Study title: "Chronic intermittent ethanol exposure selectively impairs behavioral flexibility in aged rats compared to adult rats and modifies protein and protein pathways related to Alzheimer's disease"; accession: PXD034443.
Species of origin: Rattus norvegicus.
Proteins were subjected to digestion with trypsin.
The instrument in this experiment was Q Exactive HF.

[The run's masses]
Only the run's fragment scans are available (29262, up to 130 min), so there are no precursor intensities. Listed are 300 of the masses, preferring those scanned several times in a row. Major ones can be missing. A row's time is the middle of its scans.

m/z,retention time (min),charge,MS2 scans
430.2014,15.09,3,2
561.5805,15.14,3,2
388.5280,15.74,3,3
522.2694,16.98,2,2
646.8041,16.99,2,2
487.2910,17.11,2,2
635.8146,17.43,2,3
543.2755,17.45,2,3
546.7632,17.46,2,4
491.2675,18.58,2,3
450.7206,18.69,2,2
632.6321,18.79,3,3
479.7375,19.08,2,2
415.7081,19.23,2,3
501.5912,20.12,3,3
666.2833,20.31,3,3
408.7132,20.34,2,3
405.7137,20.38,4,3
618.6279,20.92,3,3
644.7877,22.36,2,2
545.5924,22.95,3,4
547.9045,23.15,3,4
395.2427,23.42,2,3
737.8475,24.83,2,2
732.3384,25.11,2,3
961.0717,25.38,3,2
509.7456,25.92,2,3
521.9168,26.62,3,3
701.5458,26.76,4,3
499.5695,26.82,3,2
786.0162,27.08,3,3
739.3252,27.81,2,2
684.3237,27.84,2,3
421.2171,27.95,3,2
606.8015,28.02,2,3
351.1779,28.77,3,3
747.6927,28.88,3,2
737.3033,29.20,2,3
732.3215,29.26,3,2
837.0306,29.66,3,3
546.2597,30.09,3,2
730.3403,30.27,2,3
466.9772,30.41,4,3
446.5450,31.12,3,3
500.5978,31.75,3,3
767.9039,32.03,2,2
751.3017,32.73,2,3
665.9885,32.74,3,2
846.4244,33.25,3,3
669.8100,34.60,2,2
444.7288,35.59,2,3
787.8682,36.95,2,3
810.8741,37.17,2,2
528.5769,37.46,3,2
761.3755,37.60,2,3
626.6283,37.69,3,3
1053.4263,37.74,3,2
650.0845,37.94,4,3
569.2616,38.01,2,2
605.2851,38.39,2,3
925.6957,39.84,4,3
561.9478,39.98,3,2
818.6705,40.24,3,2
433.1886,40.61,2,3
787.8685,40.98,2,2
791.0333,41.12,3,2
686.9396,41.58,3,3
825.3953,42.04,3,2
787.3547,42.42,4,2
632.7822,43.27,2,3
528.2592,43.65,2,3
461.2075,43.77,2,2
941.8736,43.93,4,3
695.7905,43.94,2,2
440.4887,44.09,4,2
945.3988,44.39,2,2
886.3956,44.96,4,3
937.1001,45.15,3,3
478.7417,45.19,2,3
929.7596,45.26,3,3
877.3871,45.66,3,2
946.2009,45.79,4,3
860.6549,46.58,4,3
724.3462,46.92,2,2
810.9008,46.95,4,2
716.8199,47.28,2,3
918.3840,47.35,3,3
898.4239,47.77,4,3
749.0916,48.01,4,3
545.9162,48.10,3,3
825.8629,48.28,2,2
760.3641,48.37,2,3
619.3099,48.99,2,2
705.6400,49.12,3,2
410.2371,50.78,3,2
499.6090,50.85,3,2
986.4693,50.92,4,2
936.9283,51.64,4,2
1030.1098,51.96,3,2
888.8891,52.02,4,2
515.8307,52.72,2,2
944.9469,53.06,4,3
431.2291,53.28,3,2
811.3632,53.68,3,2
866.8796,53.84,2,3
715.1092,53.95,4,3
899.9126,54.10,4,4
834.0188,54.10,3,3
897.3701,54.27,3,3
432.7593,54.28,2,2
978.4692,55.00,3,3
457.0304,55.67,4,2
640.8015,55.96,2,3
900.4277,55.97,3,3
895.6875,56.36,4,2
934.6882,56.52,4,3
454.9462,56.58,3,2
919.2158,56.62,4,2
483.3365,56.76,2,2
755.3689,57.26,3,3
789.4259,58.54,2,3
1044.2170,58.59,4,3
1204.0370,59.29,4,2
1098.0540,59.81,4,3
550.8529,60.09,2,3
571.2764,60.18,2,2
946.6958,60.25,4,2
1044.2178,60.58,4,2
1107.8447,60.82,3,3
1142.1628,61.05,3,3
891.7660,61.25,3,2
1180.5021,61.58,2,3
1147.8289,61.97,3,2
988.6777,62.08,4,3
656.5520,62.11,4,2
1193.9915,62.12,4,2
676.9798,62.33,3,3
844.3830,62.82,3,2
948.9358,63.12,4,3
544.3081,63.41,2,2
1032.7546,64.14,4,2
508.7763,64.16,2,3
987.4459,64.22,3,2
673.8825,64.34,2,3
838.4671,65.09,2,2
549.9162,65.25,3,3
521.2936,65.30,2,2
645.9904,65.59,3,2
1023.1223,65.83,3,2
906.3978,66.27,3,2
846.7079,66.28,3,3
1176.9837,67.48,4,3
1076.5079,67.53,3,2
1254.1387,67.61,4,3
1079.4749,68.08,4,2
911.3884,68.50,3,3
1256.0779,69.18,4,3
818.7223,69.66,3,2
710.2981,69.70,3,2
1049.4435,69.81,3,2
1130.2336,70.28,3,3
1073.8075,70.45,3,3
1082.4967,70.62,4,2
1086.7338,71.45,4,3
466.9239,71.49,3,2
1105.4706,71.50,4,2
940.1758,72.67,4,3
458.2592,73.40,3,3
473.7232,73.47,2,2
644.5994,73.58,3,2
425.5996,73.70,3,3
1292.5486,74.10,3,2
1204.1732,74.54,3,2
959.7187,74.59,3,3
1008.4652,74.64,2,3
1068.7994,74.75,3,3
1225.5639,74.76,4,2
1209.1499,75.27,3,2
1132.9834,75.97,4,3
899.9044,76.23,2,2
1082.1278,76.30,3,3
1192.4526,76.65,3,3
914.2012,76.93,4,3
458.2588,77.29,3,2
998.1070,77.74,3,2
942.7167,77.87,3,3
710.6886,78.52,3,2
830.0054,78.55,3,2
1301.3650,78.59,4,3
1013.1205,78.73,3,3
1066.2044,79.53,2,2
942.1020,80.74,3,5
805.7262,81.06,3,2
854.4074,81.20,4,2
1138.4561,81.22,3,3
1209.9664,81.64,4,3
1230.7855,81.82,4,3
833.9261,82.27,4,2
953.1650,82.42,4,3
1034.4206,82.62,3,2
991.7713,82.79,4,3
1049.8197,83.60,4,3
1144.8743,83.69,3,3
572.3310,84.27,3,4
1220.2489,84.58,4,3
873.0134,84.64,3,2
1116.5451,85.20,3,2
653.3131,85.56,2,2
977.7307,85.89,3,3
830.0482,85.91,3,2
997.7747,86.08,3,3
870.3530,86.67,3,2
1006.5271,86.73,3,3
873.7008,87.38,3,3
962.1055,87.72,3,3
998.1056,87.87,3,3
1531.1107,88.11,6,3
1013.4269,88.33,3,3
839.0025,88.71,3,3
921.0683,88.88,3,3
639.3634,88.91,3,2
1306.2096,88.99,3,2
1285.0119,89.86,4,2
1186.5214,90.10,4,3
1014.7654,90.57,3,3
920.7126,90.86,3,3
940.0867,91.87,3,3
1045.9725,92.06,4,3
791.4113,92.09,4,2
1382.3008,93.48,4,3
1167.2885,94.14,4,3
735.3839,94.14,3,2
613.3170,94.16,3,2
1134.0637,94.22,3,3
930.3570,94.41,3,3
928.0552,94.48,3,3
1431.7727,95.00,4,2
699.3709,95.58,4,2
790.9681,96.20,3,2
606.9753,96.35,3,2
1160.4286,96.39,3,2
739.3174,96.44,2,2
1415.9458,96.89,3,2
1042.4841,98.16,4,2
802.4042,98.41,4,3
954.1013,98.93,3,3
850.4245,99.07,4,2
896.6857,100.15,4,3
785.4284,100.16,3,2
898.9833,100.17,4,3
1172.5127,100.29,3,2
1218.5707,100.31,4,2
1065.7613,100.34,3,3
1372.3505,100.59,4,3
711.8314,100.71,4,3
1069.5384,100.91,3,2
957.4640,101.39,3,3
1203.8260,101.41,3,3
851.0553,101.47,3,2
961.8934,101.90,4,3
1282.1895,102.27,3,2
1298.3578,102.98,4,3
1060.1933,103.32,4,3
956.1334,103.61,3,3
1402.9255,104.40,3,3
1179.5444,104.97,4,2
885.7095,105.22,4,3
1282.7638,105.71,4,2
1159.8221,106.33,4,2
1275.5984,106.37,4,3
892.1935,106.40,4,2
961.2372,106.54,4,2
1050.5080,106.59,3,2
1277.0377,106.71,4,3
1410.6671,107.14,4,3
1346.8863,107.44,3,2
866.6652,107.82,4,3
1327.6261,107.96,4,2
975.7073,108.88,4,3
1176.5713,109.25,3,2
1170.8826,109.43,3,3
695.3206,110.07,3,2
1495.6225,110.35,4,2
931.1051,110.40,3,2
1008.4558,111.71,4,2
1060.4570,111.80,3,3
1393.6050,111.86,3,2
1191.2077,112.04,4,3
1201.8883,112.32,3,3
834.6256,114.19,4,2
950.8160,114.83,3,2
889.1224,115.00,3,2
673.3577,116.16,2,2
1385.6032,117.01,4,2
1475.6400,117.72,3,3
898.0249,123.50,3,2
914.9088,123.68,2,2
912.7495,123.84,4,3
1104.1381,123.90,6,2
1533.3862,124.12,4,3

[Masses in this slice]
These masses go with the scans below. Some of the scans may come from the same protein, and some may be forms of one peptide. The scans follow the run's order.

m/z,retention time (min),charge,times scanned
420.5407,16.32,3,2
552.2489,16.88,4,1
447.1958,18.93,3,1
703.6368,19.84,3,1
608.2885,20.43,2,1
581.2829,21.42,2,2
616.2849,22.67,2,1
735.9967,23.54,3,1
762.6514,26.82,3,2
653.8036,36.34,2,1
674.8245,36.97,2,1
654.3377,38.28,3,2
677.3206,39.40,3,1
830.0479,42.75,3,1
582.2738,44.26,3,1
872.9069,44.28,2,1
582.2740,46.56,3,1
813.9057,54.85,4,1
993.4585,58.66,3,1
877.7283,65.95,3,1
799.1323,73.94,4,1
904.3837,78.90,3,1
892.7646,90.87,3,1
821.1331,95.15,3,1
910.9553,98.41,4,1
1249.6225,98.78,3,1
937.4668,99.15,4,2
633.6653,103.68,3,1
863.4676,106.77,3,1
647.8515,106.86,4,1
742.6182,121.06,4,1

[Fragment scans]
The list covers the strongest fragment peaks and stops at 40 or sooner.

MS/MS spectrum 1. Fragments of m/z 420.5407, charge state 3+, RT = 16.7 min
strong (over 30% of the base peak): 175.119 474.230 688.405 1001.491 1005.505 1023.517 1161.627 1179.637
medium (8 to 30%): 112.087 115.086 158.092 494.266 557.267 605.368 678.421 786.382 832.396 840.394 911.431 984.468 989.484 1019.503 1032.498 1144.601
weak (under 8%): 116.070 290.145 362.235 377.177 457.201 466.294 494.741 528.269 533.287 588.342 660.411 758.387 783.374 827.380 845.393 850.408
Peptide: [TMTpro]-GSRT[Phospho]PSDR
Posterior probability: 0.99
Protein: Neuronal cell adhesion molecule (Nrcam, P97686)
Fragment matches: [(112.087, "R-NH3 immonium"), (158.092, "y(1)-NH3"), (175.119, "y(1)"), (290.145, "y(2)"), (362.235, "b(1)"), (377.177, "y(3)"), (457.201, "y(4)-NH3"), (474.230, "y(4)"), (494.266, "b(7)-H3PO4 2+"), (557.267, "y(5)-H3PO4"), (588.342, "b(3)-NH3"), (605.368, "b(3)"), (688.405, "b(4)-H3PO4"), (758.387, "a(4)"), (786.382, "b(4)")]

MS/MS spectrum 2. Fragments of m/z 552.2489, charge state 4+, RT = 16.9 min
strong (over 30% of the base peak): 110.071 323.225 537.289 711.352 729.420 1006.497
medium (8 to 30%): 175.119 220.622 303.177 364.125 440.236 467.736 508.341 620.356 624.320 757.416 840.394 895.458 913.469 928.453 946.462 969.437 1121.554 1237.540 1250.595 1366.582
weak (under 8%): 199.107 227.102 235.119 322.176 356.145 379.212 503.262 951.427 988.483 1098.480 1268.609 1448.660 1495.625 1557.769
Peptide: [TMTpro]-VSEHSS[Phospho]PEEESSPHQR
Posterior probability: 0.75
Close rivals: [TMTpro]-VSEHS[Phospho]SPEEESSPHQR 0.20
Positional isomers that this scan does not fully resolve.
Protein: Protein phosphatase 1 regulatory subunit 1B (Ppp1r1b, Q6J4I0)
Fragment matches (top candidate): [(110.071, "H immonium"), (175.119, "y(1)"), (199.107, "int(PE-CO)"), (220.622, "y(3) 2+"), (227.102, "int(PE)"), (235.119, "int(PH)"), (303.177, "y(2)"), (356.145, "int(PEE)"), (379.212, "b(4) 2+"), (440.236, "y(3)"), (537.289, "y(4)"), (620.356, "b(3)"), (624.320, "y(5)"), (711.352, "y(6)"), (729.420, "a(4)"), (757.416, "b(4)"), (840.394, "y(7)"), (913.469, "b(6)-H3PO4"), (951.427, "y(8)-H2O"), (969.437, "y(8)"), (1098.480, "y(9)"), (1237.540, "b(8)"), (1268.609, "b(9)-H3PO4"), (1366.582, "b(9)"), (1495.625, "b(10)")]

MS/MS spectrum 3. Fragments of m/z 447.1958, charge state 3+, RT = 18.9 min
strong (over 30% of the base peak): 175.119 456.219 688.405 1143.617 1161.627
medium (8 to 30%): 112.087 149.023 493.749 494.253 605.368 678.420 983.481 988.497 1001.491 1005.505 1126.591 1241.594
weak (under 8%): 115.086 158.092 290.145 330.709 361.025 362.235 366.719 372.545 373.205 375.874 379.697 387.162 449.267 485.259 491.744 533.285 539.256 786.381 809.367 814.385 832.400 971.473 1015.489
Against scan 1, the neutral mass is about 79.97 Da heavier. The peaks in common include that scan's b(1), b(3), b(4), y(1) and y(2).
Peptide: [TMTpro]-GSRT[Phospho]PS[Phospho]DR
Posterior probability: 0.99
Protein: Neuronal cell adhesion molecule (Nrcam, P97686)
Fragment matches: [(112.087, "R-NH3 immonium"), (158.092, "y(1)-NH3"), (175.119, "y(1)"), (290.145, "y(2)"), (362.235, "b(1)"), (449.267, "b(2)"), (456.219, "y(4)-H3PO4"), (605.368, "b(3)"), (688.405, "b(4)-H3PO4"), (786.381, "b(4)")]

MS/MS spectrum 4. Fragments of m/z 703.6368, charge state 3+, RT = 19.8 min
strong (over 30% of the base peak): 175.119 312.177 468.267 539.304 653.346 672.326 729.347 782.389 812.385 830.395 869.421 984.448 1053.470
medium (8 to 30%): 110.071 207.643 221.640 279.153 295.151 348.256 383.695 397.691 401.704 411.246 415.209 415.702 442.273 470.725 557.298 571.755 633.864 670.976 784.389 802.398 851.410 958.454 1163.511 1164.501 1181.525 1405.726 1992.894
Peptide: [TMTpro]-HDDGTQS[Phospho]DSENAGVHR
Posterior probability: 0.99
Protein: Centrosomal protein 170 (Cep170, A0A0G2K315)
Fragment matches: [(110.071, "H immonium"), (175.119, "y(1)"), (221.640, "b(1) 2+"), (279.153, "b(2) 2+"), (295.151, "y(2)-NH3"), (312.177, "y(2)"), (411.246, "y(3)"), (415.702, "b(5) 2+"), (442.273, "b(1)"), (468.267, "y(4)"), (470.725, "b(6)-H2O 2+"), (539.304, "y(5)"), (557.298, "b(2)"), (571.755, "b(8)-H3PO4 2+"), (653.346, "y(6)"), (670.976, "precursor-H3PO4 3+"), (672.326, "b(3)"), (729.347, "b(4)"), (782.389, "y(7)"), (802.398, "a(5)"), (812.385, "b(5)-H2O"), (830.395, "b(5)"), (851.410, "y(8)-H2O"), (869.421, "y(8)"), (958.454, "b(6)"), (984.448, "y(9)"), (1053.470, "y(10)-H3PO4"), (1181.525, "y(11)-H3PO4")]

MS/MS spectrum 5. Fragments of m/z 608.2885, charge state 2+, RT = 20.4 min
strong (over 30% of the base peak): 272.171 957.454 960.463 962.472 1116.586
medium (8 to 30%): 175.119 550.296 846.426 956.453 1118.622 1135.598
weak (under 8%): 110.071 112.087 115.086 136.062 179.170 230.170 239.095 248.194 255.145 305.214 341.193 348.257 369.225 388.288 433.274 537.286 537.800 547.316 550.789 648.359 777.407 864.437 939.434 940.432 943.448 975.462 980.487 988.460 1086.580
Peptide: [TMTpro]-QNTES[Phospho]PR
Posterior probability: 0.99
Protein: Rho GTPase-activating protein 39 (Arhgap39, A6HSD4)
Fragment matches: [(112.087, "R-NH3 immonium"), (175.119, "y(1)"), (255.145, "y(2)-NH3"), (272.171, "y(2)"), (305.214, "intact tag"), (341.193, "y(3)-H3PO4"), (433.274, "b(1)"), (547.316, "b(2)"), (648.359, "b(3)"), (777.407, "b(4)"), (846.426, "b(5)-H3PO4")]

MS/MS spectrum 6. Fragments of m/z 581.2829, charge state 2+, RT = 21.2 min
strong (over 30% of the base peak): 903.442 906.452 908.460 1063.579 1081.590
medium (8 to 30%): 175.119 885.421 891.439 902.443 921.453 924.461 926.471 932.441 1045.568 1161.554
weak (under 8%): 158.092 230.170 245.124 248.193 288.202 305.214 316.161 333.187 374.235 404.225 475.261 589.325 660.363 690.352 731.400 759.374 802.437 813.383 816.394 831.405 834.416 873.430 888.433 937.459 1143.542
Peptide: [TMTpro]-S[Phospho]TNAAASR
Posterior probability: 0.90
Protein: Arginine and glutamate-rich protein 1 (Arglu1, Q5BJT0)
Fragment matches: [(158.092, "y(1)-NH3"), (175.119, "y(1)"), (245.124, "y(2)-NH3"), (305.214, "intact tag"), (316.161, "y(3)-NH3"), (333.187, "y(3)"), (404.225, "y(4)"), (475.261, "y(5)"), (589.325, "b(3)-H3PO4"), (660.363, "b(4)-H3PO4"), (690.352, "y(7)"), (731.400, "b(5)-H3PO4"), (802.437, "b(6)-H3PO4"), (1161.554, "precursor")]

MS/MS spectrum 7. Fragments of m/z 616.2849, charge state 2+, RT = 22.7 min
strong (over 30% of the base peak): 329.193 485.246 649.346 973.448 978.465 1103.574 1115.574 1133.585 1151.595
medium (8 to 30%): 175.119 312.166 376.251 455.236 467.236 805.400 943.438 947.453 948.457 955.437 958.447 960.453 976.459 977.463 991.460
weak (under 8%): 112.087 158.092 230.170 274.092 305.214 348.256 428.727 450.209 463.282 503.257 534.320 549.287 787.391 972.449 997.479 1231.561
Peptide: [TMTpro]-ASADSS[Phospho]PGR
Posterior probability: 0.90
Close rivals: [TMTpro]-ASADS[Phospho]SPGR 0.05
Positional isomers that this scan does not fully resolve.
Protein: Rho GTPase-activating protein 39 (Arhgap39, A6HSD4)
Fragment matches (top candidate): [(112.087, "R-NH3 immonium"), (158.092, "y(1)-NH3"), (175.119, "y(1)"), (305.214, "intact tag"), (312.166, "y(3)-NH3"), (329.193, "y(3)"), (348.256, "a(1)"), (376.251, "b(1)"), (463.282, "b(2)"), (485.246, "y(5)-H3PO4"), (534.320, "b(3)"), (649.346, "b(4)"), (805.400, "b(6)-H3PO4"), (1231.561, "precursor")]

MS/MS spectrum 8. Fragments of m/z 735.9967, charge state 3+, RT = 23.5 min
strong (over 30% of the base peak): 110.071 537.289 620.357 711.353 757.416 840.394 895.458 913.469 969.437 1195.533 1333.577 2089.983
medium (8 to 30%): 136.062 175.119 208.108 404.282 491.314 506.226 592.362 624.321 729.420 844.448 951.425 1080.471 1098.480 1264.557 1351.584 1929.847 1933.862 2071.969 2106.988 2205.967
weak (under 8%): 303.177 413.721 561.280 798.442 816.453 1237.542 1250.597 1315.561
Peptide: [TMTpro]-VSEHSS[Phospho]PEEESSPHQR
Posterior probability: 0.99
Protein: Protein phosphatase 1 regulatory subunit 1B (Ppp1r1b, Q6J4I0)
Fragment matches: [(110.071, "H immonium"), (175.119, "y(1)"), (303.177, "y(2)"), (404.282, "b(1)"), (413.721, "b(5)-H2O 2+"), (491.314, "b(2)"), (506.226, "b(6) 2+"), (537.289, "y(4)"), (592.362, "a(3)"), (620.357, "b(3)"), (624.321, "y(5)"), (711.353, "y(6)"), (729.420, "a(4)"), (757.416, "b(4)"), (816.453, "a(5)"), (840.394, "y(7)"), (844.448, "b(5)"), (913.469, "b(6)-H3PO4"), (951.425, "y(8)-H2O"), (969.437, "y(8)"), (1080.471, "y(9)-H2O"), (1098.480, "y(9)"), (1195.533, "y(10)"), (1237.542, "b(8)"), (1264.557, "y(11)-H3PO4"), (1351.584, "y(12)-H3PO4"), (2205.967, "precursor")]

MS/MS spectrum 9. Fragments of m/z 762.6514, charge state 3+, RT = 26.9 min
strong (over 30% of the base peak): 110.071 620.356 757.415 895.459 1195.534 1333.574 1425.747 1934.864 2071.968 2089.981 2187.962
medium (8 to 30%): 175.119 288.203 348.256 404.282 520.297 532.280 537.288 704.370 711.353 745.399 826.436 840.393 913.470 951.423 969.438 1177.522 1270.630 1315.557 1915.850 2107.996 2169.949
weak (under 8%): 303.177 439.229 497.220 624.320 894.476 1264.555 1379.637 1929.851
Compared with scan 8, the neutral mass is about 79.96 Da heavier. The peaks in common include that scan's y(1), y(2), y(4), y(5), y(6), y(7), y(8) and y(10).
Peptide: [TMTpro]-VSEHS[Phospho]S[Phospho]PEEESSPHQR
Posterior probability: 0.99
Protein: Protein phosphatase 1 regulatory subunit 1B (Ppp1r1b, Q6J4I0)
Fragment matches: [(110.071, "H immonium"), (175.119, "y(1)"), (303.177, "y(2)"), (404.282, "b(1)"), (497.220, "b(6)-H3PO4 2+"), (537.288, "y(4)"), (620.356, "b(3)"), (624.320, "y(5)"), (711.353, "y(6)"), (757.415, "b(4)"), (826.436, "b(5)-H3PO4"), (840.393, "y(7)"), (951.423, "y(8)-H2O"), (969.438, "y(8)"), (1177.522, "y(10)-H2O"), (1195.534, "y(10)"), (1264.555, "y(11)-H3PO4")]

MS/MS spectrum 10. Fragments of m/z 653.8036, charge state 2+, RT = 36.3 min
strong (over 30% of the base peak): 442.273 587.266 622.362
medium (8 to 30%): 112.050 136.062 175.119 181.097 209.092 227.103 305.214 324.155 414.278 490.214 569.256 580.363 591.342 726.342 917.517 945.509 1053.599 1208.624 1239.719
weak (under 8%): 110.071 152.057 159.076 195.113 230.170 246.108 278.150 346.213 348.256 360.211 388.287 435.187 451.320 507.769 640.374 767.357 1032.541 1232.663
Peptide: [TMTpro]-HPT[Phospho]PPESGT
Posterior probability: 0.95
Protein: Protein phosphatase 1 regulatory subunit 1B (Ppp1r1b, Q6J4I0)
Fragment matches: [(110.071, "H immonium"), (159.076, "y(2)-H2O"), (195.113, "int(PP)"), (209.092, "int(PE-H2O)"), (227.103, "int(PE)"), (246.108, "y(3)-H2O"), (305.214, "intact tag"), (324.155, "int(PPE)"), (360.211, "b(4)-H3PO4 2+"), (414.278, "a(1)"), (442.273, "b(1)"), (490.214, "y(5)"), (569.256, "y(6)-H2O"), (587.266, "y(6)"), (622.362, "b(3)-H3PO4"), (767.357, "y(8)-H3PO4"), (945.509, "b(6)-H3PO4"), (1032.541, "b(7)-H3PO4")]

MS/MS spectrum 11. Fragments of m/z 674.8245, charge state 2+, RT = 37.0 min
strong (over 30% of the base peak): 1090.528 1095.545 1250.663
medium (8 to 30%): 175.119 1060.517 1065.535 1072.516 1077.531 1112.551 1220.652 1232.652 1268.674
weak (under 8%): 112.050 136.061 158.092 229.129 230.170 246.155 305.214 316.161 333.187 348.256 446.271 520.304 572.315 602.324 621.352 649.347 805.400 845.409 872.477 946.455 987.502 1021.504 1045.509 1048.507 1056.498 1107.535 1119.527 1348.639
Peptide: [TMTpro]-TNESS[Phospho]LSAR
Posterior probability: 0.45
Close rivals: [TMTpro]-TNES[Phospho]SLSAR 0.45
Positional isomers that this scan does not fully resolve.
Protein: Uracil nucleotide/cysteinyl leukotriene receptor (Gpr17, Q09QM4)
Fragment matches (top candidate): [(158.092, "y(1)-NH3"), (175.119, "y(1)"), (229.129, "y(2)-NH3"), (246.155, "y(2)"), (305.214, "intact tag"), (316.161, "y(3)-NH3"), (333.187, "y(3)"), (446.271, "y(4)"), (520.304, "b(2)"), (602.324, "y(6)-H3PO4"), (621.352, "a(3)"), (649.347, "b(3)"), (805.400, "b(5)-H3PO4"), (845.409, "y(8)-H3PO4"), (1348.639, "precursor")]

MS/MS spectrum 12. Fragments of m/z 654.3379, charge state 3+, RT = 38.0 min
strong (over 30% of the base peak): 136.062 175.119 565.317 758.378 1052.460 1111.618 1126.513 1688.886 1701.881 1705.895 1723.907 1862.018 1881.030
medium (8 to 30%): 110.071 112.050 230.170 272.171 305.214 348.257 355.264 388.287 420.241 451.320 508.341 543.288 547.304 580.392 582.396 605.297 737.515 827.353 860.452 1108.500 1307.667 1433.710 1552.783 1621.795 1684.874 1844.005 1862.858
Peptide: [TMTpro]-K[TMTpro]PSS[Phospho]DSQPSSPR
Posterior probability: 0.45
Close rivals: [TMTpro]-K[TMTpro]PS[Phospho]SDSQPSSPR 0.45
Positional isomers that this scan does not fully resolve.
Protein: Rho GTPase-activating protein 39 (Arhgap39, A6HSD4)
Fragment matches (top candidate): [(175.119, "y(1)"), (272.171, "y(2)"), (305.214, "intact tag"), (543.288, "y(5)"), (737.515, "b(1)"), (758.378, "y(7)"), (1126.513, "y(11)-H3PO4")]

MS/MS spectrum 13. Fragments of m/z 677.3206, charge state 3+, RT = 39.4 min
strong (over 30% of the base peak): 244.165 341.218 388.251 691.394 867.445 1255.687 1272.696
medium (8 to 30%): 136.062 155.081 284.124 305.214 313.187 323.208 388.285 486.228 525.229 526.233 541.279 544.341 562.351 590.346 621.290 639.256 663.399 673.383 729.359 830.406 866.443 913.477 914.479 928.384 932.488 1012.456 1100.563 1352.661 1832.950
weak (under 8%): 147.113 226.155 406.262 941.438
Peptide: [TMTpro]-HDDGTQSDSENAGVHR via the M+1 peak
Posterior probability: 0.45
Close rivals: [TMTpro]-RGYSYDDSM[Oxidation]ESRSR via the M+1 peak 0.10
Different peptides fit this precursor.
Protein: Centrosomal protein 170 (Cep170, A0A0G2K315), if the peptide is right
Fragment matches (top candidate): [(305.214, "intact tag"), (729.359, "b(4)"), (830.406, "b(5)"), (941.438, "b(6)-NH3")]

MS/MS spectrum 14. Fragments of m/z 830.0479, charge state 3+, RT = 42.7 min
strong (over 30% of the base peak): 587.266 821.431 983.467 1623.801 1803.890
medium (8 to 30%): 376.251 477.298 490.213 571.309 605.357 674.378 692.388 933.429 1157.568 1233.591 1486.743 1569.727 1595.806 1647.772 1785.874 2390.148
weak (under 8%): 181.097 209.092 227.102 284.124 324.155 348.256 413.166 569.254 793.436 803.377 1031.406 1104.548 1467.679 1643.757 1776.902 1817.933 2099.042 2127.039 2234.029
Compared with scan 10, the neutral mass is about 1181.53 Da heavier. The peaks in common include scan 10's y(5) and y(6). Moved by the same mass: that scan's b(1) to 1623.801 (b(12) here).
Peptide: [TMTpro]-ATQSEPGEEPRHPT[Phospho]PPESGT
Posterior probability: 0.99
Protein: Protein phosphatase 1 regulatory subunit 1B (Ppp1r1b, Q6J4I0)
Fragment matches: [(209.092, "int(EP-H2O)"), (227.102, "int(EP)"), (284.124, "int(EPG)"), (324.155, "int(PPE)"), (348.256, "a(1)"), (376.251, "b(1)"), (413.166, "int(EPGE)"), (477.298, "b(2)"), (490.213, "y(5)"), (569.254, "y(6)-H2O"), (587.266, "y(6)"), (605.357, "b(3)"), (674.378, "b(4)-H2O"), (692.388, "b(4)"), (793.436, "a(5)"), (821.431, "b(5)"), (1104.548, "b(8)"), (1157.568, "y(11)-H3PO4"), (1233.591, "b(9)"), (1486.743, "b(11)"), (1569.727, "y(15)-H3PO4"), (1595.806, "a(12)"), (1623.801, "b(12)"), (1803.890, "b(14)-H3PO4"), (2127.039, "b(17)-H3PO4")]

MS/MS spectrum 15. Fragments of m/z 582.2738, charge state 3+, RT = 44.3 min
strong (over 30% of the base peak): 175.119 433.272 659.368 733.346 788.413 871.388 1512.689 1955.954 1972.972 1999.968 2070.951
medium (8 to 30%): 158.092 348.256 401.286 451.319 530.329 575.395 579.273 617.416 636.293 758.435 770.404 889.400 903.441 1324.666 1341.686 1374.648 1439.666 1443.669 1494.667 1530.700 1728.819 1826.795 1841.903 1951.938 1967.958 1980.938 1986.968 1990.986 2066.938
Peptide: [TMTpro]-AGPEVSS[Phospho]PGTSESR
Posterior probability: 0.80
Close rivals: [TMTpro]-AGPEVS[Phospho]SPGTSESR 0.15
Positional isomers that this scan does not fully resolve.
Protein: Adenosine 5'-monophosphoramidase HINT3 (Hint3, Q8K3P7)
Fragment matches (top candidate): [(158.092, "y(1)-NH3"), (175.119, "y(1)"), (348.256, "a(1)"), (433.272, "b(2)"), (530.329, "b(3)"), (579.273, "y(5)"), (636.293, "y(6)"), (659.368, "b(4)"), (733.346, "y(7)"), (758.435, "b(5)"), (889.400, "y(9)-H3PO4")]

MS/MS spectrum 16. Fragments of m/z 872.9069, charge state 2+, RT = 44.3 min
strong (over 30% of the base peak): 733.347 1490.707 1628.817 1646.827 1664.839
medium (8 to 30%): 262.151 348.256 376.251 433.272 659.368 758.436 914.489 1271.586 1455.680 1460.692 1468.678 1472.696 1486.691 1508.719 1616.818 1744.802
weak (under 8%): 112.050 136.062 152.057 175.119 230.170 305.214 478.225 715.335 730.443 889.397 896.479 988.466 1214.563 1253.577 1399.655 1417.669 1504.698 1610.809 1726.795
Peptide: [TMTpro]-AGPEVSS[Phospho]PGTSESR
Posterior probability: 0.90
Close rivals: [TMTpro]-AGPEVS[Phospho]SPGTSESR 0.10
Positional isomers that this scan does not fully resolve.
Protein: Adenosine 5'-monophosphoramidase HINT3 (Hint3, Q8K3P7)
Fragment matches (top candidate): [(175.119, "y(1)"), (262.151, "y(2)"), (305.214, "intact tag"), (348.256, "a(1)"), (376.251, "b(1)"), (433.272, "b(2)"), (478.225, "y(4)"), (659.368, "b(4)"), (715.335, "y(7)-H2O"), (730.443, "a(5)"), (733.347, "y(7)"), (758.436, "b(5)"), (889.397, "y(9)-H3PO4"), (914.489, "b(7)-H3PO4"), (988.466, "y(10)-H3PO4"), (1214.563, "y(12)-H3PO4"), (1271.586, "y(13)-H3PO4"), (1744.802, "precursor")]

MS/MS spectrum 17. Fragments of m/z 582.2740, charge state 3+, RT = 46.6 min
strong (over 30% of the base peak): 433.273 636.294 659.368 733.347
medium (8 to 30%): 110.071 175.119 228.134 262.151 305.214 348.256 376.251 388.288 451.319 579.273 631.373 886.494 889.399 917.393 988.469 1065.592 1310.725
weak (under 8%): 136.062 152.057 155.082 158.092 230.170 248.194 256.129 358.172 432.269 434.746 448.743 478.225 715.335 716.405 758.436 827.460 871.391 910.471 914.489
The same neutral mass as scan 16, in a different charge state, but 2 min later. Shared peaks include that scan's b(1), b(2), b(4), b(5), y(1), y(2), y(4) and y(7).
Peptide: [TMTpro]-AGPEVSS[Phospho]PGTSESR
Posterior probability: 0.75
Close rivals: [TMTpro]-AGPEVS[Phospho]SPGTSESR 0.20
Positional isomers that this scan does not fully resolve.
Protein: Adenosine 5'-monophosphoramidase HINT3 (Hint3, Q8K3P7)
Fragment matches (top candidate): [(155.082, "int(GP)"), (158.092, "y(1)-NH3"), (175.119, "y(1)"), (256.129, "int(PGT)"), (262.151, "y(2)"), (305.214, "intact tag"), (348.256, "a(1)"), (358.172, "y(7)-H2O 2+"), (376.251, "b(1)"), (433.273, "b(2)"), (478.225, "y(4)"), (579.273, "y(5)"), (631.373, "a(4)"), (636.294, "y(6)"), (659.368, "b(4)"), (715.335, "y(7)-H2O"), (733.347, "y(7)"), (758.436, "b(5)"), (827.460, "b(6)-H2O"), (889.399, "y(9)-H3PO4"), (914.489, "b(7)-H3PO4"), (988.469, "y(10)-H3PO4")]

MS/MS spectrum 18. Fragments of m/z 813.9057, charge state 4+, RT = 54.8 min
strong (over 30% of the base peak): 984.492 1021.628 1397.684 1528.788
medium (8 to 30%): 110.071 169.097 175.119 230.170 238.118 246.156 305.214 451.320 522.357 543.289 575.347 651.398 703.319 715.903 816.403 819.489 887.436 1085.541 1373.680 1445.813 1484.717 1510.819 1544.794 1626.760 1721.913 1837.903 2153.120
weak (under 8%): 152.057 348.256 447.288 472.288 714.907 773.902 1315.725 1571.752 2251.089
Peptide: [TMTpro]-QK[TMTpro]SS[Phospho]PVNNHSSPSQTPALC[Carbamidomethyl]PAEAR via the M+1 peak
Posterior probability: 0.65
Close rivals: [TMTpro]-QK[TMTpro]S[Phospho]SPVNNHSSPSQTPALC[Carbamidomethyl]PAEAR via the M+1 peak 0.15; [TMTpro]-QK[TMTpro]S[Phospho]SPVNN[Deamidated]HSSPSQTPALC[Carbamidomethyl]PAEAR 0.10; [TMTpro]-QK[TMTpro]S[Phospho]SPVN[Deamidated]NHSSPSQTPALC[Carbamidomethyl]PAEAR 0.10
Protein: Centrosomal protein 170 (Cep170, A0A0G2K315)
Fragment matches (top candidate): [(110.071, "H immonium"), (169.097, "int(PA)"), (175.119, "y(1)"), (246.156, "y(2)"), (305.214, "intact tag"), (543.289, "y(5)"), (703.319, "y(6)"), (816.403, "y(7)"), (887.436, "y(8)"), (984.492, "y(9)"), (1021.628, "b(4)-H3PO4"), (1085.541, "y(10)"), (1315.725, "b(6)"), (1397.684, "y(13)"), (1484.717, "y(14)"), (1571.752, "y(15)"), (1837.903, "b(11)-NH3"), (2251.089, "b(15)-NH3")]

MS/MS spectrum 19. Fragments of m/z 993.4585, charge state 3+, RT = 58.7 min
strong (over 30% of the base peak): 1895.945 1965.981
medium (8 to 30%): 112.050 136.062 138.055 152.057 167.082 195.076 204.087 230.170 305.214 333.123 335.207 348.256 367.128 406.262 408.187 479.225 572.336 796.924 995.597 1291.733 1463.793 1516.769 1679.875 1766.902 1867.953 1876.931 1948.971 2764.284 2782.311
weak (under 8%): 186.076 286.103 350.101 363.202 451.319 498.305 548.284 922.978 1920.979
Peptide: [TMTpro]-EK[TMTpro]EPAEGNESSEAPS[Phospho]PVNAM[Oxidation]NS
Posterior probability: 0.85
Protein: Neuronal cell adhesion molecule (Nrcam, P97686)
Fragment matches: [(305.214, "intact tag"), (333.123, "int(NAM[Oxidation])"), (350.101, "y(3)-NH3"), (367.128, "y(3)"), (406.262, "a(1)"), (498.305, "b(3) 2+"), (796.924, "b(9) 2+"), (995.597, "b(3)"), (1463.793, "b(8)"), (1679.875, "b(10)"), (1766.902, "b(11)"), (1867.953, "a(12)"), (1895.945, "b(12)"), (1948.971, "b(13)-H2O")]

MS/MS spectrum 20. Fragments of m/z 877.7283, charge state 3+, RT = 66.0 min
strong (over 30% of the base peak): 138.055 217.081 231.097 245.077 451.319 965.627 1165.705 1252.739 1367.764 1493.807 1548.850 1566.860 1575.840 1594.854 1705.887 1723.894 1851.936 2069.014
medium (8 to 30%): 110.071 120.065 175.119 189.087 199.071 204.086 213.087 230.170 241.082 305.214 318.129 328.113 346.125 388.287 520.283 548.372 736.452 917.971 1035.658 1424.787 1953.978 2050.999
Peptide: [TMTpro]-K[TMTpro]LDAESDGS[Phospho]TEETDESET
Posterior probability: 0.60
Close rivals: [TMTpro]-K[TMTpro]LDAESDGSTEETDES[Phospho]ET 0.20; [TMTpro]-K[TMTpro]LDAESDGST[Phospho]EETDESET 0.10; [TMTpro]-K[TMTpro]LDAESDGSTEET[Phospho]DESET 0.10
Positional isomers that this scan does not fully resolve.
Protein: Centriolar satellite-associated tubulin polyglutamylase complex regulator 1 (Cstpp1, Q5M9F0)
Fragment matches (top candidate): [(120.065, "y(1)"), (189.087, "int(ES-CO)"), (199.071, "int(ES-H2O)"), (217.081, "int(ES)"), (231.097, "y(2)-H2O"), (245.077, "int(DE)"), (305.214, "intact tag"), (318.129, "y(3)-H2O"), (328.113, "int(ETD-H2O)"), (346.125, "int(ETD)"), (965.627, "b(3)"), (1165.705, "b(5)"), (1252.739, "b(6)"), (1367.764, "b(7)"), (1424.787, "b(8)"), (1493.807, "b(9)-H3PO4"), (1594.854, "b(10)-H3PO4"), (1723.894, "b(11)-H3PO4"), (1953.978, "b(13)-H3PO4"), (2069.014, "b(14)-H3PO4")]

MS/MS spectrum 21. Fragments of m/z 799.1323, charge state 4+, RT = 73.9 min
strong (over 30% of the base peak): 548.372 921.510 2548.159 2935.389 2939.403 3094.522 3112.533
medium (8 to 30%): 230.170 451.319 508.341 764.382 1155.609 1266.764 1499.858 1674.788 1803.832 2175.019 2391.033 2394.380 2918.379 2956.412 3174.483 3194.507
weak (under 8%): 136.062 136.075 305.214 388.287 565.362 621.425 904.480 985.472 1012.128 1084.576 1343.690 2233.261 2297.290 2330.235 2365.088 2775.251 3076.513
Peptide: [TMTpro]-RFPTDYASTSEDEFGSNRNS[Phospho]PK[TMTpro]
Posterior probability: 0.65
Close rivals: [TMTpro]-RFPTDYASTSEDEFGS[Phospho]NRNSPK[TMTpro] 0.25
Positional isomers that this scan does not fully resolve.
Protein: Centrosomal protein 170 (Cep170, A0A0G2K315)
Fragment matches (top candidate): [(136.075, "Y immonium"), (305.214, "intact tag"), (451.319, "y(1)"), (548.372, "y(2)"), (904.480, "b(5)-NH3"), (921.510, "b(5)"), (1084.576, "b(6)"), (1155.609, "b(7)"), (1343.690, "b(9)"), (1674.788, "b(12)"), (1803.832, "b(13)"), (2175.019, "y(17)-H3PO4"), (2365.088, "b(18)"), (2548.159, "b(20)-H3PO4")]

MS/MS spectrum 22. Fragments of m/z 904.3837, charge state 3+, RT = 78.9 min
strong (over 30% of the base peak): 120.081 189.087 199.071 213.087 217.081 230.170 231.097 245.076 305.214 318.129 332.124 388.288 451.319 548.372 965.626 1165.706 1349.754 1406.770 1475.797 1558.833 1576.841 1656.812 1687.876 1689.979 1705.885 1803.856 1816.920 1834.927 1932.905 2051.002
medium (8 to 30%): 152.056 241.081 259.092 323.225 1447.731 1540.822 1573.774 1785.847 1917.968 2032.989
Peptide: [TMTpro]-K[TMTpro]LDAES[Phospho]DGS[Phospho]TEETDESET
Posterior probability: 0.70
Close rivals: [TMTpro]-K[TMTpro]LDAES[Phospho]DGST[Phospho]EETDESET 0.10; [TMTpro]-K[TMTpro]LDAES[Phospho]DGSTEETDES[Phospho]ET 0.05
Positional isomers that this scan does not fully resolve.
Protein: Centriolar satellite-associated tubulin polyglutamylase complex regulator 1 (Cstpp1, Q5M9F0)
Fragment matches (top candidate): [(231.097, "y(2)-H2O"), (305.214, "intact tag"), (318.129, "y(3)-H2O"), (965.626, "b(3)"), (1165.706, "b(5)"), (1349.754, "b(7)-H3PO4"), (1406.770, "b(8)-H3PO4"), (1447.731, "b(7)"), (1573.774, "b(9)-H3PO4"), (1803.856, "b(11)-H3PO4"), (1932.905, "b(12)-H3PO4")]

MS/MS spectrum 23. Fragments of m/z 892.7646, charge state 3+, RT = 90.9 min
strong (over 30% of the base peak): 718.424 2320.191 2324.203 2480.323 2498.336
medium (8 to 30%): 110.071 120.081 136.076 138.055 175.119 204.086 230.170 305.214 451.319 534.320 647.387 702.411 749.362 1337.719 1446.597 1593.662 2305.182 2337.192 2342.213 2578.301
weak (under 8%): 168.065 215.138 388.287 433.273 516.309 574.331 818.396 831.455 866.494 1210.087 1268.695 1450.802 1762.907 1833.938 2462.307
Peptide: [TMTpro]-AEEDSK[TMTpro]S[Phospho]IQS[Phospho]DAPVYLR
Posterior probability: 0.75
Close rivals: [TMTpro]-AEEDS[Phospho]K[TMTpro]SIQS[Phospho]DAPVYLR 0.15
Positional isomers that this scan does not fully resolve.
Protein: Centrosomal protein 170 (Cep170, A0A0G2K315)
Fragment matches (top candidate): [(136.076, "Y immonium"), (175.119, "y(1)"), (305.214, "intact tag"), (647.387, "y(5)"), (718.424, "y(6)"), (749.362, "b(4)"), (1268.695, "b(6)"), (1337.719, "b(7)-H3PO4"), (1450.802, "b(8)-H3PO4")]

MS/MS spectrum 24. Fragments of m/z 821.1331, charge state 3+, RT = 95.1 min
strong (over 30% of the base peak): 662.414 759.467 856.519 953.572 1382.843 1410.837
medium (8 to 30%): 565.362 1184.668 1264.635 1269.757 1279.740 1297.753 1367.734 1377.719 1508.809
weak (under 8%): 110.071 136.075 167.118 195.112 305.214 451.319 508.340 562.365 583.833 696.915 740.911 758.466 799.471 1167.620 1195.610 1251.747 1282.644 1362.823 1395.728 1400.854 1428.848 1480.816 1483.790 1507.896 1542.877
Peptide: [TMTpro]-TRPAS[Phospho]AGGLSLLPPPPGGK[TMTpro]
Posterior probability: 0.98
Protein: Adaptin ear-binding coat-associated protein 2 (Necap2, Q6P756)
Fragment matches: [(167.118, "int(PP-CO)"), (195.112, "int(PP)"), (305.214, "intact tag"), (451.319, "y(1)"), (508.340, "y(2)"), (562.365, "b(2)"), (565.362, "y(3)"), (662.414, "y(4)"), (759.467, "y(5)"), (799.471, "b(5)-H3PO4"), (856.519, "y(6)"), (953.572, "y(7)"), (1167.620, "a(9)"), (1184.668, "b(10)-H3PO4"), (1195.610, "b(9)"), (1264.635, "b(10)-H2O"), (1282.644, "b(10)"), (1297.753, "b(11)-H3PO4"), (1362.823, "y(11)-NH3"), (1367.734, "a(11)"), (1377.719, "b(11)-H2O"), (1395.728, "b(11)"), (1410.837, "b(12)-H3PO4"), (1480.816, "a(12)"), (1507.896, "b(13)-H3PO4"), (1508.809, "b(12)")]

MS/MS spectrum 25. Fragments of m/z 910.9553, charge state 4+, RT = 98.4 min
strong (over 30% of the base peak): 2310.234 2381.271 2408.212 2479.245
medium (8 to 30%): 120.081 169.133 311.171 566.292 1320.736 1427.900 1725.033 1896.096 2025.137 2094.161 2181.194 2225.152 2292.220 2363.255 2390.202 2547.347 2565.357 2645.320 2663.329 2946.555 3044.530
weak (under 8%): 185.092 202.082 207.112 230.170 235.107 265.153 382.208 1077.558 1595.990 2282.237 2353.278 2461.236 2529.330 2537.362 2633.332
Peptide: [TMTpro]-K[TMTpro]EK[TMTpro]EPAEGNES[Phospho]SEAPSPVNAMNSFV
Posterior probability: 0.80
Close rivals: [TMTpro]-K[TMTpro]EK[TMTpro]EPAEGNESS[Phospho]EAPSPVNAMNSFV 0.15
Positional isomers that this scan does not fully resolve.
Protein: Neuronal cell adhesion molecule (Nrcam, P97686)
Fragment matches (top candidate): [(120.081, "F immonium"), (185.092, "int(PS)"), (202.082, "int(NS)"), (207.112, "int(SF-CO)"), (235.107, "int(SF)"), (265.153, "y(2)"), (311.171, "int(PVN)"), (382.208, "int(PVNA)"), (566.292, "int(PSPVNA)"), (1427.900, "b(4)"), (1595.990, "b(6)"), (1725.033, "b(7)"), (1896.096, "b(9)"), (2025.137, "b(10)"), (2094.161, "b(11)-H3PO4"), (2181.194, "b(12)-H3PO4"), (2310.234, "b(13)-H3PO4"), (2381.271, "b(14)-H3PO4"), (2390.202, "b(13)-H2O"), (2408.212, "b(13)"), (2461.236, "b(14)-H2O"), (2479.245, "b(14)"), (2565.357, "b(16)-H3PO4"), (2645.320, "b(16)-H2O"), (2663.329, "b(16)"), (2946.555, "b(20)-H3PO4"), (3044.530, "b(20)")]

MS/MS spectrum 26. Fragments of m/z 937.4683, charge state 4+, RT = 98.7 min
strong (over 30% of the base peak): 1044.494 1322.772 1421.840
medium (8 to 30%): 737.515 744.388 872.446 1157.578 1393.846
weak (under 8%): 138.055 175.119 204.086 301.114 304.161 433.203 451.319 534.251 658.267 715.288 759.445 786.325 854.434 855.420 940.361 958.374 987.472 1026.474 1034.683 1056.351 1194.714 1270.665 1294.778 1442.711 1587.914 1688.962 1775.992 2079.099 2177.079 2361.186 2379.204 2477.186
Peptide: [TMTpro]-K[TMTpro]PSLC[Carbamidomethyl]QVPS[Phospho]TSSTDGAGDLLGDQPLTEER
Posterior probability: 0.55
Close rivals: [TMTpro]-K[TMTpro]PSLC[Carbamidomethyl]QVPSTS[Phospho]STDGAGDLLGDQPLTEER 0.15; [TMTpro]-K[TMTpro]PSLC[Carbamidomethyl]QVPST[Phospho]SSTDGAGDLLGDQPLTEER 0.15; [TMTpro]-K[TMTpro]PSLC[Carbamidomethyl]QVPSTSS[Phospho]TDGAGDLLGDQPLTEER 0.10
Positional isomers that this scan does not fully resolve.
Protein: Rho GTPase-activating protein 39 (Arhgap39, A6HSD4)
Fragment matches (top candidate): [(175.119, "y(1)"), (301.114, "int(GDQ)"), (304.161, "y(2)"), (433.203, "y(3)"), (534.251, "y(4)"), (737.515, "b(1)"), (744.388, "y(6)"), (854.434, "y(7)-H2O"), (855.420, "y(7)-NH3"), (872.446, "y(7)"), (987.472, "y(8)"), (1026.474, "y(9)-H2O"), (1034.683, "b(4)"), (1044.494, "y(9)"), (1157.578, "y(10)"), (1194.714, "b(5)"), (1270.665, "y(11)"), (1294.778, "a(6)"), (1322.772, "b(6)"), (1393.846, "a(7)"), (1421.840, "b(7)"), (1442.711, "y(13)"), (1587.914, "b(9)-H3PO4"), (1688.962, "b(10)-H3PO4"), (1775.992, "b(11)-H3PO4"), (2079.099, "b(14)-H3PO4"), (2177.079, "b(14)"), (2379.204, "b(18)-H3PO4"), (2477.186, "b(18)")]

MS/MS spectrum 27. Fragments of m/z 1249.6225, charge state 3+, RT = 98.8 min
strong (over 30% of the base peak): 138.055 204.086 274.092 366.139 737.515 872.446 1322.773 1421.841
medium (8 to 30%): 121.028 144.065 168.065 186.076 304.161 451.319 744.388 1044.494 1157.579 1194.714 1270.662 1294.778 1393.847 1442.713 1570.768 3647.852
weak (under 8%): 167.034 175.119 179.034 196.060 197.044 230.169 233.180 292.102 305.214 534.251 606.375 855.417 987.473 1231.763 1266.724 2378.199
Peptide: [TMTpro]-K[TMTpro]PSLC[Carbamidomethyl]QVPS[Phospho]TSSTDGAGDLLGDQPLTEER
Posterior probability: 0.35
Close rivals: [TMTpro]-K[TMTpro]PSLC[Carbamidomethyl]QVPSTSS[Phospho]TDGAGDLLGDQPLTEER 0.20; [TMTpro]-K[TMTpro]PSLC[Carbamidomethyl]QVPSTS[Phospho]STDGAGDLLGDQPLTEER 0.20; [TMTpro]-K[TMTpro]PSLC[Carbamidomethyl]QVPST[Phospho]SSTDGAGDLLGDQPLTEER 0.10
Positional isomers that this scan does not fully resolve.
Protein: Rho GTPase-activating protein 39 (Arhgap39, A6HSD4)
Fragment matches (top candidate): [(175.119, "y(1)"), (304.161, "y(2)"), (305.214, "intact tag"), (534.251, "y(4)"), (737.515, "b(1)"), (744.388, "y(6)"), (855.417, "y(7)-NH3"), (872.446, "y(7)"), (987.473, "y(8)"), (1044.494, "y(9)"), (1157.579, "y(10)"), (1194.714, "b(5)"), (1270.662, "y(11)"), (1294.778, "a(6)"), (1322.773, "b(6)"), (1393.847, "a(7)"), (1421.841, "b(7)"), (1442.713, "y(13)"), (1570.768, "y(15)")]

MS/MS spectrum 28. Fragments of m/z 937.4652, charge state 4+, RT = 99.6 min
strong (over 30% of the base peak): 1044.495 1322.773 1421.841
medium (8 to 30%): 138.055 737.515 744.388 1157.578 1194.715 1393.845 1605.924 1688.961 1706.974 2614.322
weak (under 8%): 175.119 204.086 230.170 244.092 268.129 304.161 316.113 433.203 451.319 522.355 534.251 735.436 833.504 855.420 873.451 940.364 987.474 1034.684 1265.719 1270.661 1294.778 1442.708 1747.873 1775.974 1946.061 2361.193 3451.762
Peptide: [TMTpro]-K[TMTpro]PSLC[Carbamidomethyl]QVPSTSS[Phospho]TDGAGDLLGDQPLTEER
Posterior probability: 0.40
Close rivals: [TMTpro]-K[TMTpro]PSLC[Carbamidomethyl]QVPSTS[Phospho]STDGAGDLLGDQPLTEER 0.40; [TMTpro]-K[TMTpro]PSLC[Carbamidomethyl]QVPSTSST[Phospho]DGAGDLLGDQPLTEER 0.15
Positional isomers that this scan does not fully resolve.
Protein: Rho GTPase-activating protein 39 (Arhgap39, A6HSD4)
Fragment matches (top candidate): [(175.119, "y(1)"), (244.092, "int(DQ)"), (304.161, "y(2)"), (433.203, "y(3)"), (534.251, "y(4)"), (737.515, "b(1)"), (744.388, "y(6)"), (855.420, "y(7)-NH3"), (987.474, "y(8)"), (1034.684, "b(4)"), (1044.495, "y(9)"), (1157.578, "y(10)"), (1194.715, "b(5)"), (1270.661, "y(11)"), (1294.778, "a(6)"), (1322.773, "b(6)"), (1393.845, "a(7)"), (1421.841, "b(7)"), (1442.708, "y(13)"), (1605.924, "b(9)"), (1688.961, "b(10)-H2O"), (1706.974, "b(10)")]

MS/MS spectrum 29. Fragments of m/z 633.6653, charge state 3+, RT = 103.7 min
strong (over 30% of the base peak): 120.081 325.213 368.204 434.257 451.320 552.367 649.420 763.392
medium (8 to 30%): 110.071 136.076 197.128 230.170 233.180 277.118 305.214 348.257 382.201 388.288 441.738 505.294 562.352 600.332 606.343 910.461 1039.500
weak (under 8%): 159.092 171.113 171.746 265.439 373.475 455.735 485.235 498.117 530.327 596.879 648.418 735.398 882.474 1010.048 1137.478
Peptide: [TMTpro]-EPS[Phospho]YFEIPTK[TMTpro]
Posterior probability: 0.99
Protein: Centrosomal protein 170 (Cep170, A0A0G2K315)
Fragment matches: [(120.081, "F immonium"), (136.076, "Y immonium"), (277.118, "int(FE)"), (305.214, "intact tag"), (325.213, "y(3) 2+"), (434.257, "b(1)"), (451.320, "y(1)"), (552.367, "y(2)"), (600.332, "b(3)-H3PO4"), (649.420, "y(3)"), (763.392, "b(4)-H3PO4"), (910.461, "b(5)-H3PO4"), (1039.500, "b(6)-H3PO4"), (1137.478, "b(6)")]

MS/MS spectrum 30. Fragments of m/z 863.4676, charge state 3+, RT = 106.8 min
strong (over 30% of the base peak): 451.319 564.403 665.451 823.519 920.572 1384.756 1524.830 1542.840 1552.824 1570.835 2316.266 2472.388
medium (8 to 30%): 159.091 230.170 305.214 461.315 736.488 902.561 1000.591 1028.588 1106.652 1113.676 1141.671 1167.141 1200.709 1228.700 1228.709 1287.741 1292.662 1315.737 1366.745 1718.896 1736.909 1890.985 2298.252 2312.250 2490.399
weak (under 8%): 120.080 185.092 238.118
Peptide: [TMTpro]-RPPEMLLSSS[Phospho]WPSATLK[TMTpro]
Posterior probability: 0.95
Protein: Proline rich 18 (Prr18, A0A8I6AGM4)
Fragment matches: [(159.091, "W immonium"), (185.092, "int(PS)"), (305.214, "intact tag"), (451.319, "y(1)"), (461.315, "b(1)"), (564.403, "y(2)"), (665.451, "y(3)"), (736.488, "y(4)"), (823.519, "y(5)"), (902.561, "y(6)-H2O"), (920.572, "y(6)"), (1000.591, "a(6)"), (1028.588, "b(6)"), (1106.652, "y(7)"), (1113.676, "a(7)"), (1141.671, "b(7)"), (1200.709, "a(8)"), (1228.700, "b(8)"), (1287.741, "a(9)"), (1315.737, "b(9)"), (1384.756, "b(10)-H3PO4"), (1570.835, "b(11)-H3PO4")]

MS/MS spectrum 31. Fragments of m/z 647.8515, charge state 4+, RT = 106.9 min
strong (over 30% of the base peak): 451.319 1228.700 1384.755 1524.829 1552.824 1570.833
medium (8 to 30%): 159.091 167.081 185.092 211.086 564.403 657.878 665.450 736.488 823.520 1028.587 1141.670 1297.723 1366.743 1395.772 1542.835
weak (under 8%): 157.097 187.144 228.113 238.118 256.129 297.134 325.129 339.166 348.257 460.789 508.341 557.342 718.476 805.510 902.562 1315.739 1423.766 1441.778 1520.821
Same neutral mass as scan 30, at another charge and at about the same time. Recurring here: that scan's b(7), b(8), b(9), y(1), y(2), y(3), y(4) and y(5).
Peptide: [TMTpro]-RPPEMLLSSS[Phospho]WPSATLK[TMTpro]
Posterior probability: 0.85
Close rivals: [TMTpro]-RPPEMLLSS[Phospho]SWPSATLK[TMTpro] 0.10
Positional isomers that this scan does not fully resolve.
Protein: Proline rich 18 (Prr18, A0A8I6AGM4)
Fragment matches (top candidate): [(157.097, "int(PS-CO)"), (159.091, "W immonium"), (167.081, "int(PS-H2O)"), (185.092, "int(PS)"), (238.118, "int(PSA-H2O)"), (256.129, "int(PSA)"), (451.319, "y(1)"), (460.789, "y(6) 2+"), (564.403, "y(2)"), (665.450, "y(3)"), (718.476, "y(4)-H2O"), (736.488, "y(4)"), (805.510, "y(5)-H2O"), (823.520, "y(5)"), (902.562, "y(6)-H2O"), (1028.587, "b(6)"), (1141.670, "b(7)"), (1228.700, "b(8)"), (1297.723, "b(9)-H2O"), (1315.739, "b(9)"), (1384.755, "b(10)-H3PO4"), (1570.833, "b(11)-H3PO4")]

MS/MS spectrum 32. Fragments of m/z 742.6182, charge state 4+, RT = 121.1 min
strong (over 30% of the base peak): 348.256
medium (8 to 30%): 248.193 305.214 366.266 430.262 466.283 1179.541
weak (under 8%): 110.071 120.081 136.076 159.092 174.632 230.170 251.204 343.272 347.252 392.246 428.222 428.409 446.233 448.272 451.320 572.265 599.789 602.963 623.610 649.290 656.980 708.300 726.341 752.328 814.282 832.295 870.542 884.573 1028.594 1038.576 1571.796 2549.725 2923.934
Peptide: no peptide assigned

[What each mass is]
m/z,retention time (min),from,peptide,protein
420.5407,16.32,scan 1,[TMTpro]-GSRT[Phospho]PSDR,Nrcam
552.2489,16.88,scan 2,[TMTpro]-VSEHSS[Phospho]PEEESSPHQR (site uncertain),Ppp1r1b
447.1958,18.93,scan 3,[TMTpro]-GSRT[Phospho]PS[Phospho]DR,Nrcam
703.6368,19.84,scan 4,[TMTpro]-HDDGTQS[Phospho]DSENAGVHR,Cep170
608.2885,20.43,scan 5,[TMTpro]-QNTES[Phospho]PR,Arhgap39
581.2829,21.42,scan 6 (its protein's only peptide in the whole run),[TMTpro]-S[Phospho]TNAAASR,Arglu1 (rests on one peptide)
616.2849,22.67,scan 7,[TMTpro]-ASADSS[Phospho]PGR (site uncertain),Arhgap39
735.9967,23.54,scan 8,[TMTpro]-VSEHSS[Phospho]PEEESSPHQR,Ppp1r1b
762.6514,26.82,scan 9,[TMTpro]-VSEHS[Phospho]S[Phospho]PEEESSPHQR,Ppp1r1b
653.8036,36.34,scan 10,[TMTpro]-HPT[Phospho]PPESGT,Ppp1r1b
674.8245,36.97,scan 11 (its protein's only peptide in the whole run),[TMTpro]-TNESS[Phospho]LSAR (site uncertain),Gpr17 (rests on one peptide)
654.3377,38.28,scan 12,[TMTpro]-K[TMTpro]PSS[Phospho]DSQPSSPR (site uncertain),Arhgap39
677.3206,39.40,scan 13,[TMTpro]-HDDGTQSDSENAGVHR via the M+1 peak (only a guess),"Cep170, if the peptide is right"
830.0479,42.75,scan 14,[TMTpro]-ATQSEPGEEPRHPT[Phospho]PPESGT,Ppp1r1b
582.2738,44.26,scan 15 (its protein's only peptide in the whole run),[TMTpro]-AGPEVSS[Phospho]PGTSESR (site uncertain),Hint3 (rests on one peptide)
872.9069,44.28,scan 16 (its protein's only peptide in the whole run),[TMTpro]-AGPEVSS[Phospho]PGTSESR (site uncertain),Hint3 (rests on one peptide)
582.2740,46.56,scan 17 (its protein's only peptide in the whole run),[TMTpro]-AGPEVSS[Phospho]PGTSESR (site uncertain),Hint3 (rests on one peptide)
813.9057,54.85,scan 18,[TMTpro]-QK[TMTpro]SS[Phospho]PVNNHSSPSQTPALC[Carbamidomethyl]PAEAR via the M+1 peak (modification uncertain),Cep170
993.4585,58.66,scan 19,[TMTpro]-EK[TMTpro]EPAEGNESSEAPS[Phospho]PVNAM[Oxidation]NS,Nrcam
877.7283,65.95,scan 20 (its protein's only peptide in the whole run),[TMTpro]-K[TMTpro]LDAESDGS[Phospho]TEETDESET (site uncertain),Cstpp1 (rests on one peptide)
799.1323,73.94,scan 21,[TMTpro]-RFPTDYASTSEDEFGSNRNS[Phospho]PK[TMTpro] (site uncertain),Cep170
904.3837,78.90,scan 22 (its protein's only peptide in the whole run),[TMTpro]-K[TMTpro]LDAES[Phospho]DGS[Phospho]TEETDESET (site uncertain),Cstpp1 (rests on one peptide)
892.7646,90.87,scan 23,[TMTpro]-AEEDSK[TMTpro]S[Phospho]IQS[Phospho]DAPVYLR (site uncertain),Cep170
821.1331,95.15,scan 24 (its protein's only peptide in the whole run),[TMTpro]-TRPAS[Phospho]AGGLSLLPPPPGGK[TMTpro],Necap2 (rests on one peptide)
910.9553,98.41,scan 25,[TMTpro]-K[TMTpro]EK[TMTpro]EPAEGNES[Phospho]SEAPSPVNAMNSFV (site uncertain),Nrcam
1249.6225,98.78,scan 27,[TMTpro]-K[TMTpro]PSLC[Carbamidomethyl]QVPS[Phospho]TSSTDGAGDLLGDQPLTEER (site uncertain),Arhgap39
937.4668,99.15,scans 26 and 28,[TMTpro]-K[TMTpro]PSLC[Carbamidomethyl]QVPS[Phospho]TSSTDGAGDLLGDQPLTEER (site uncertain),Arhgap39
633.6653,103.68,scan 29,[TMTpro]-EPS[Phospho]YFEIPTK[TMTpro],Cep170
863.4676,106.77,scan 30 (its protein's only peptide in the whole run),[TMTpro]-RPPEMLLSSS[Phospho]WPSATLK[TMTpro],Prr18 (rests on one peptide)
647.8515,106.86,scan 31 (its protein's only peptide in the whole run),[TMTpro]-RPPEMLLSSS[Phospho]WPSATLK[TMTpro] (site uncertain),Prr18 (rests on one peptide)
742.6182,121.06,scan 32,unknown,-

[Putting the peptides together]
- Scans 1, 3, 19 and 25: 3 peptides of Neuronal cell adhesion molecule (Nrcam, P97686). These scans cover residues 1147-1154 and 1190-1214 of its 1214 residues.
- Scans 2, 8, 9, 10 and 14: 3 peptides of Protein phosphatase 1 regulatory subunit 1B (Ppp1r1b, Q6J4I0). These scans cover residues 41-56 and 186-205 of its 205 residues.
- Scans 4, 18, 21, 23 and 29: 5 peptides of Centrosomal protein 170 (Cep170, A0A0G2K315). These scans cover residues 236-245, 349-365, 372-387, 1284-1305 and 1581-1604 of its 1650 residues. Scan 13 may belong here too.
- Scans 5, 7, 12, 26, 27 and 28: 4 peptides of Rho GTPase-activating protein 39 (Arhgap39, A6HSD4). These scans cover residues 113-128, 292-303 and 496-524 of its 1203 residues.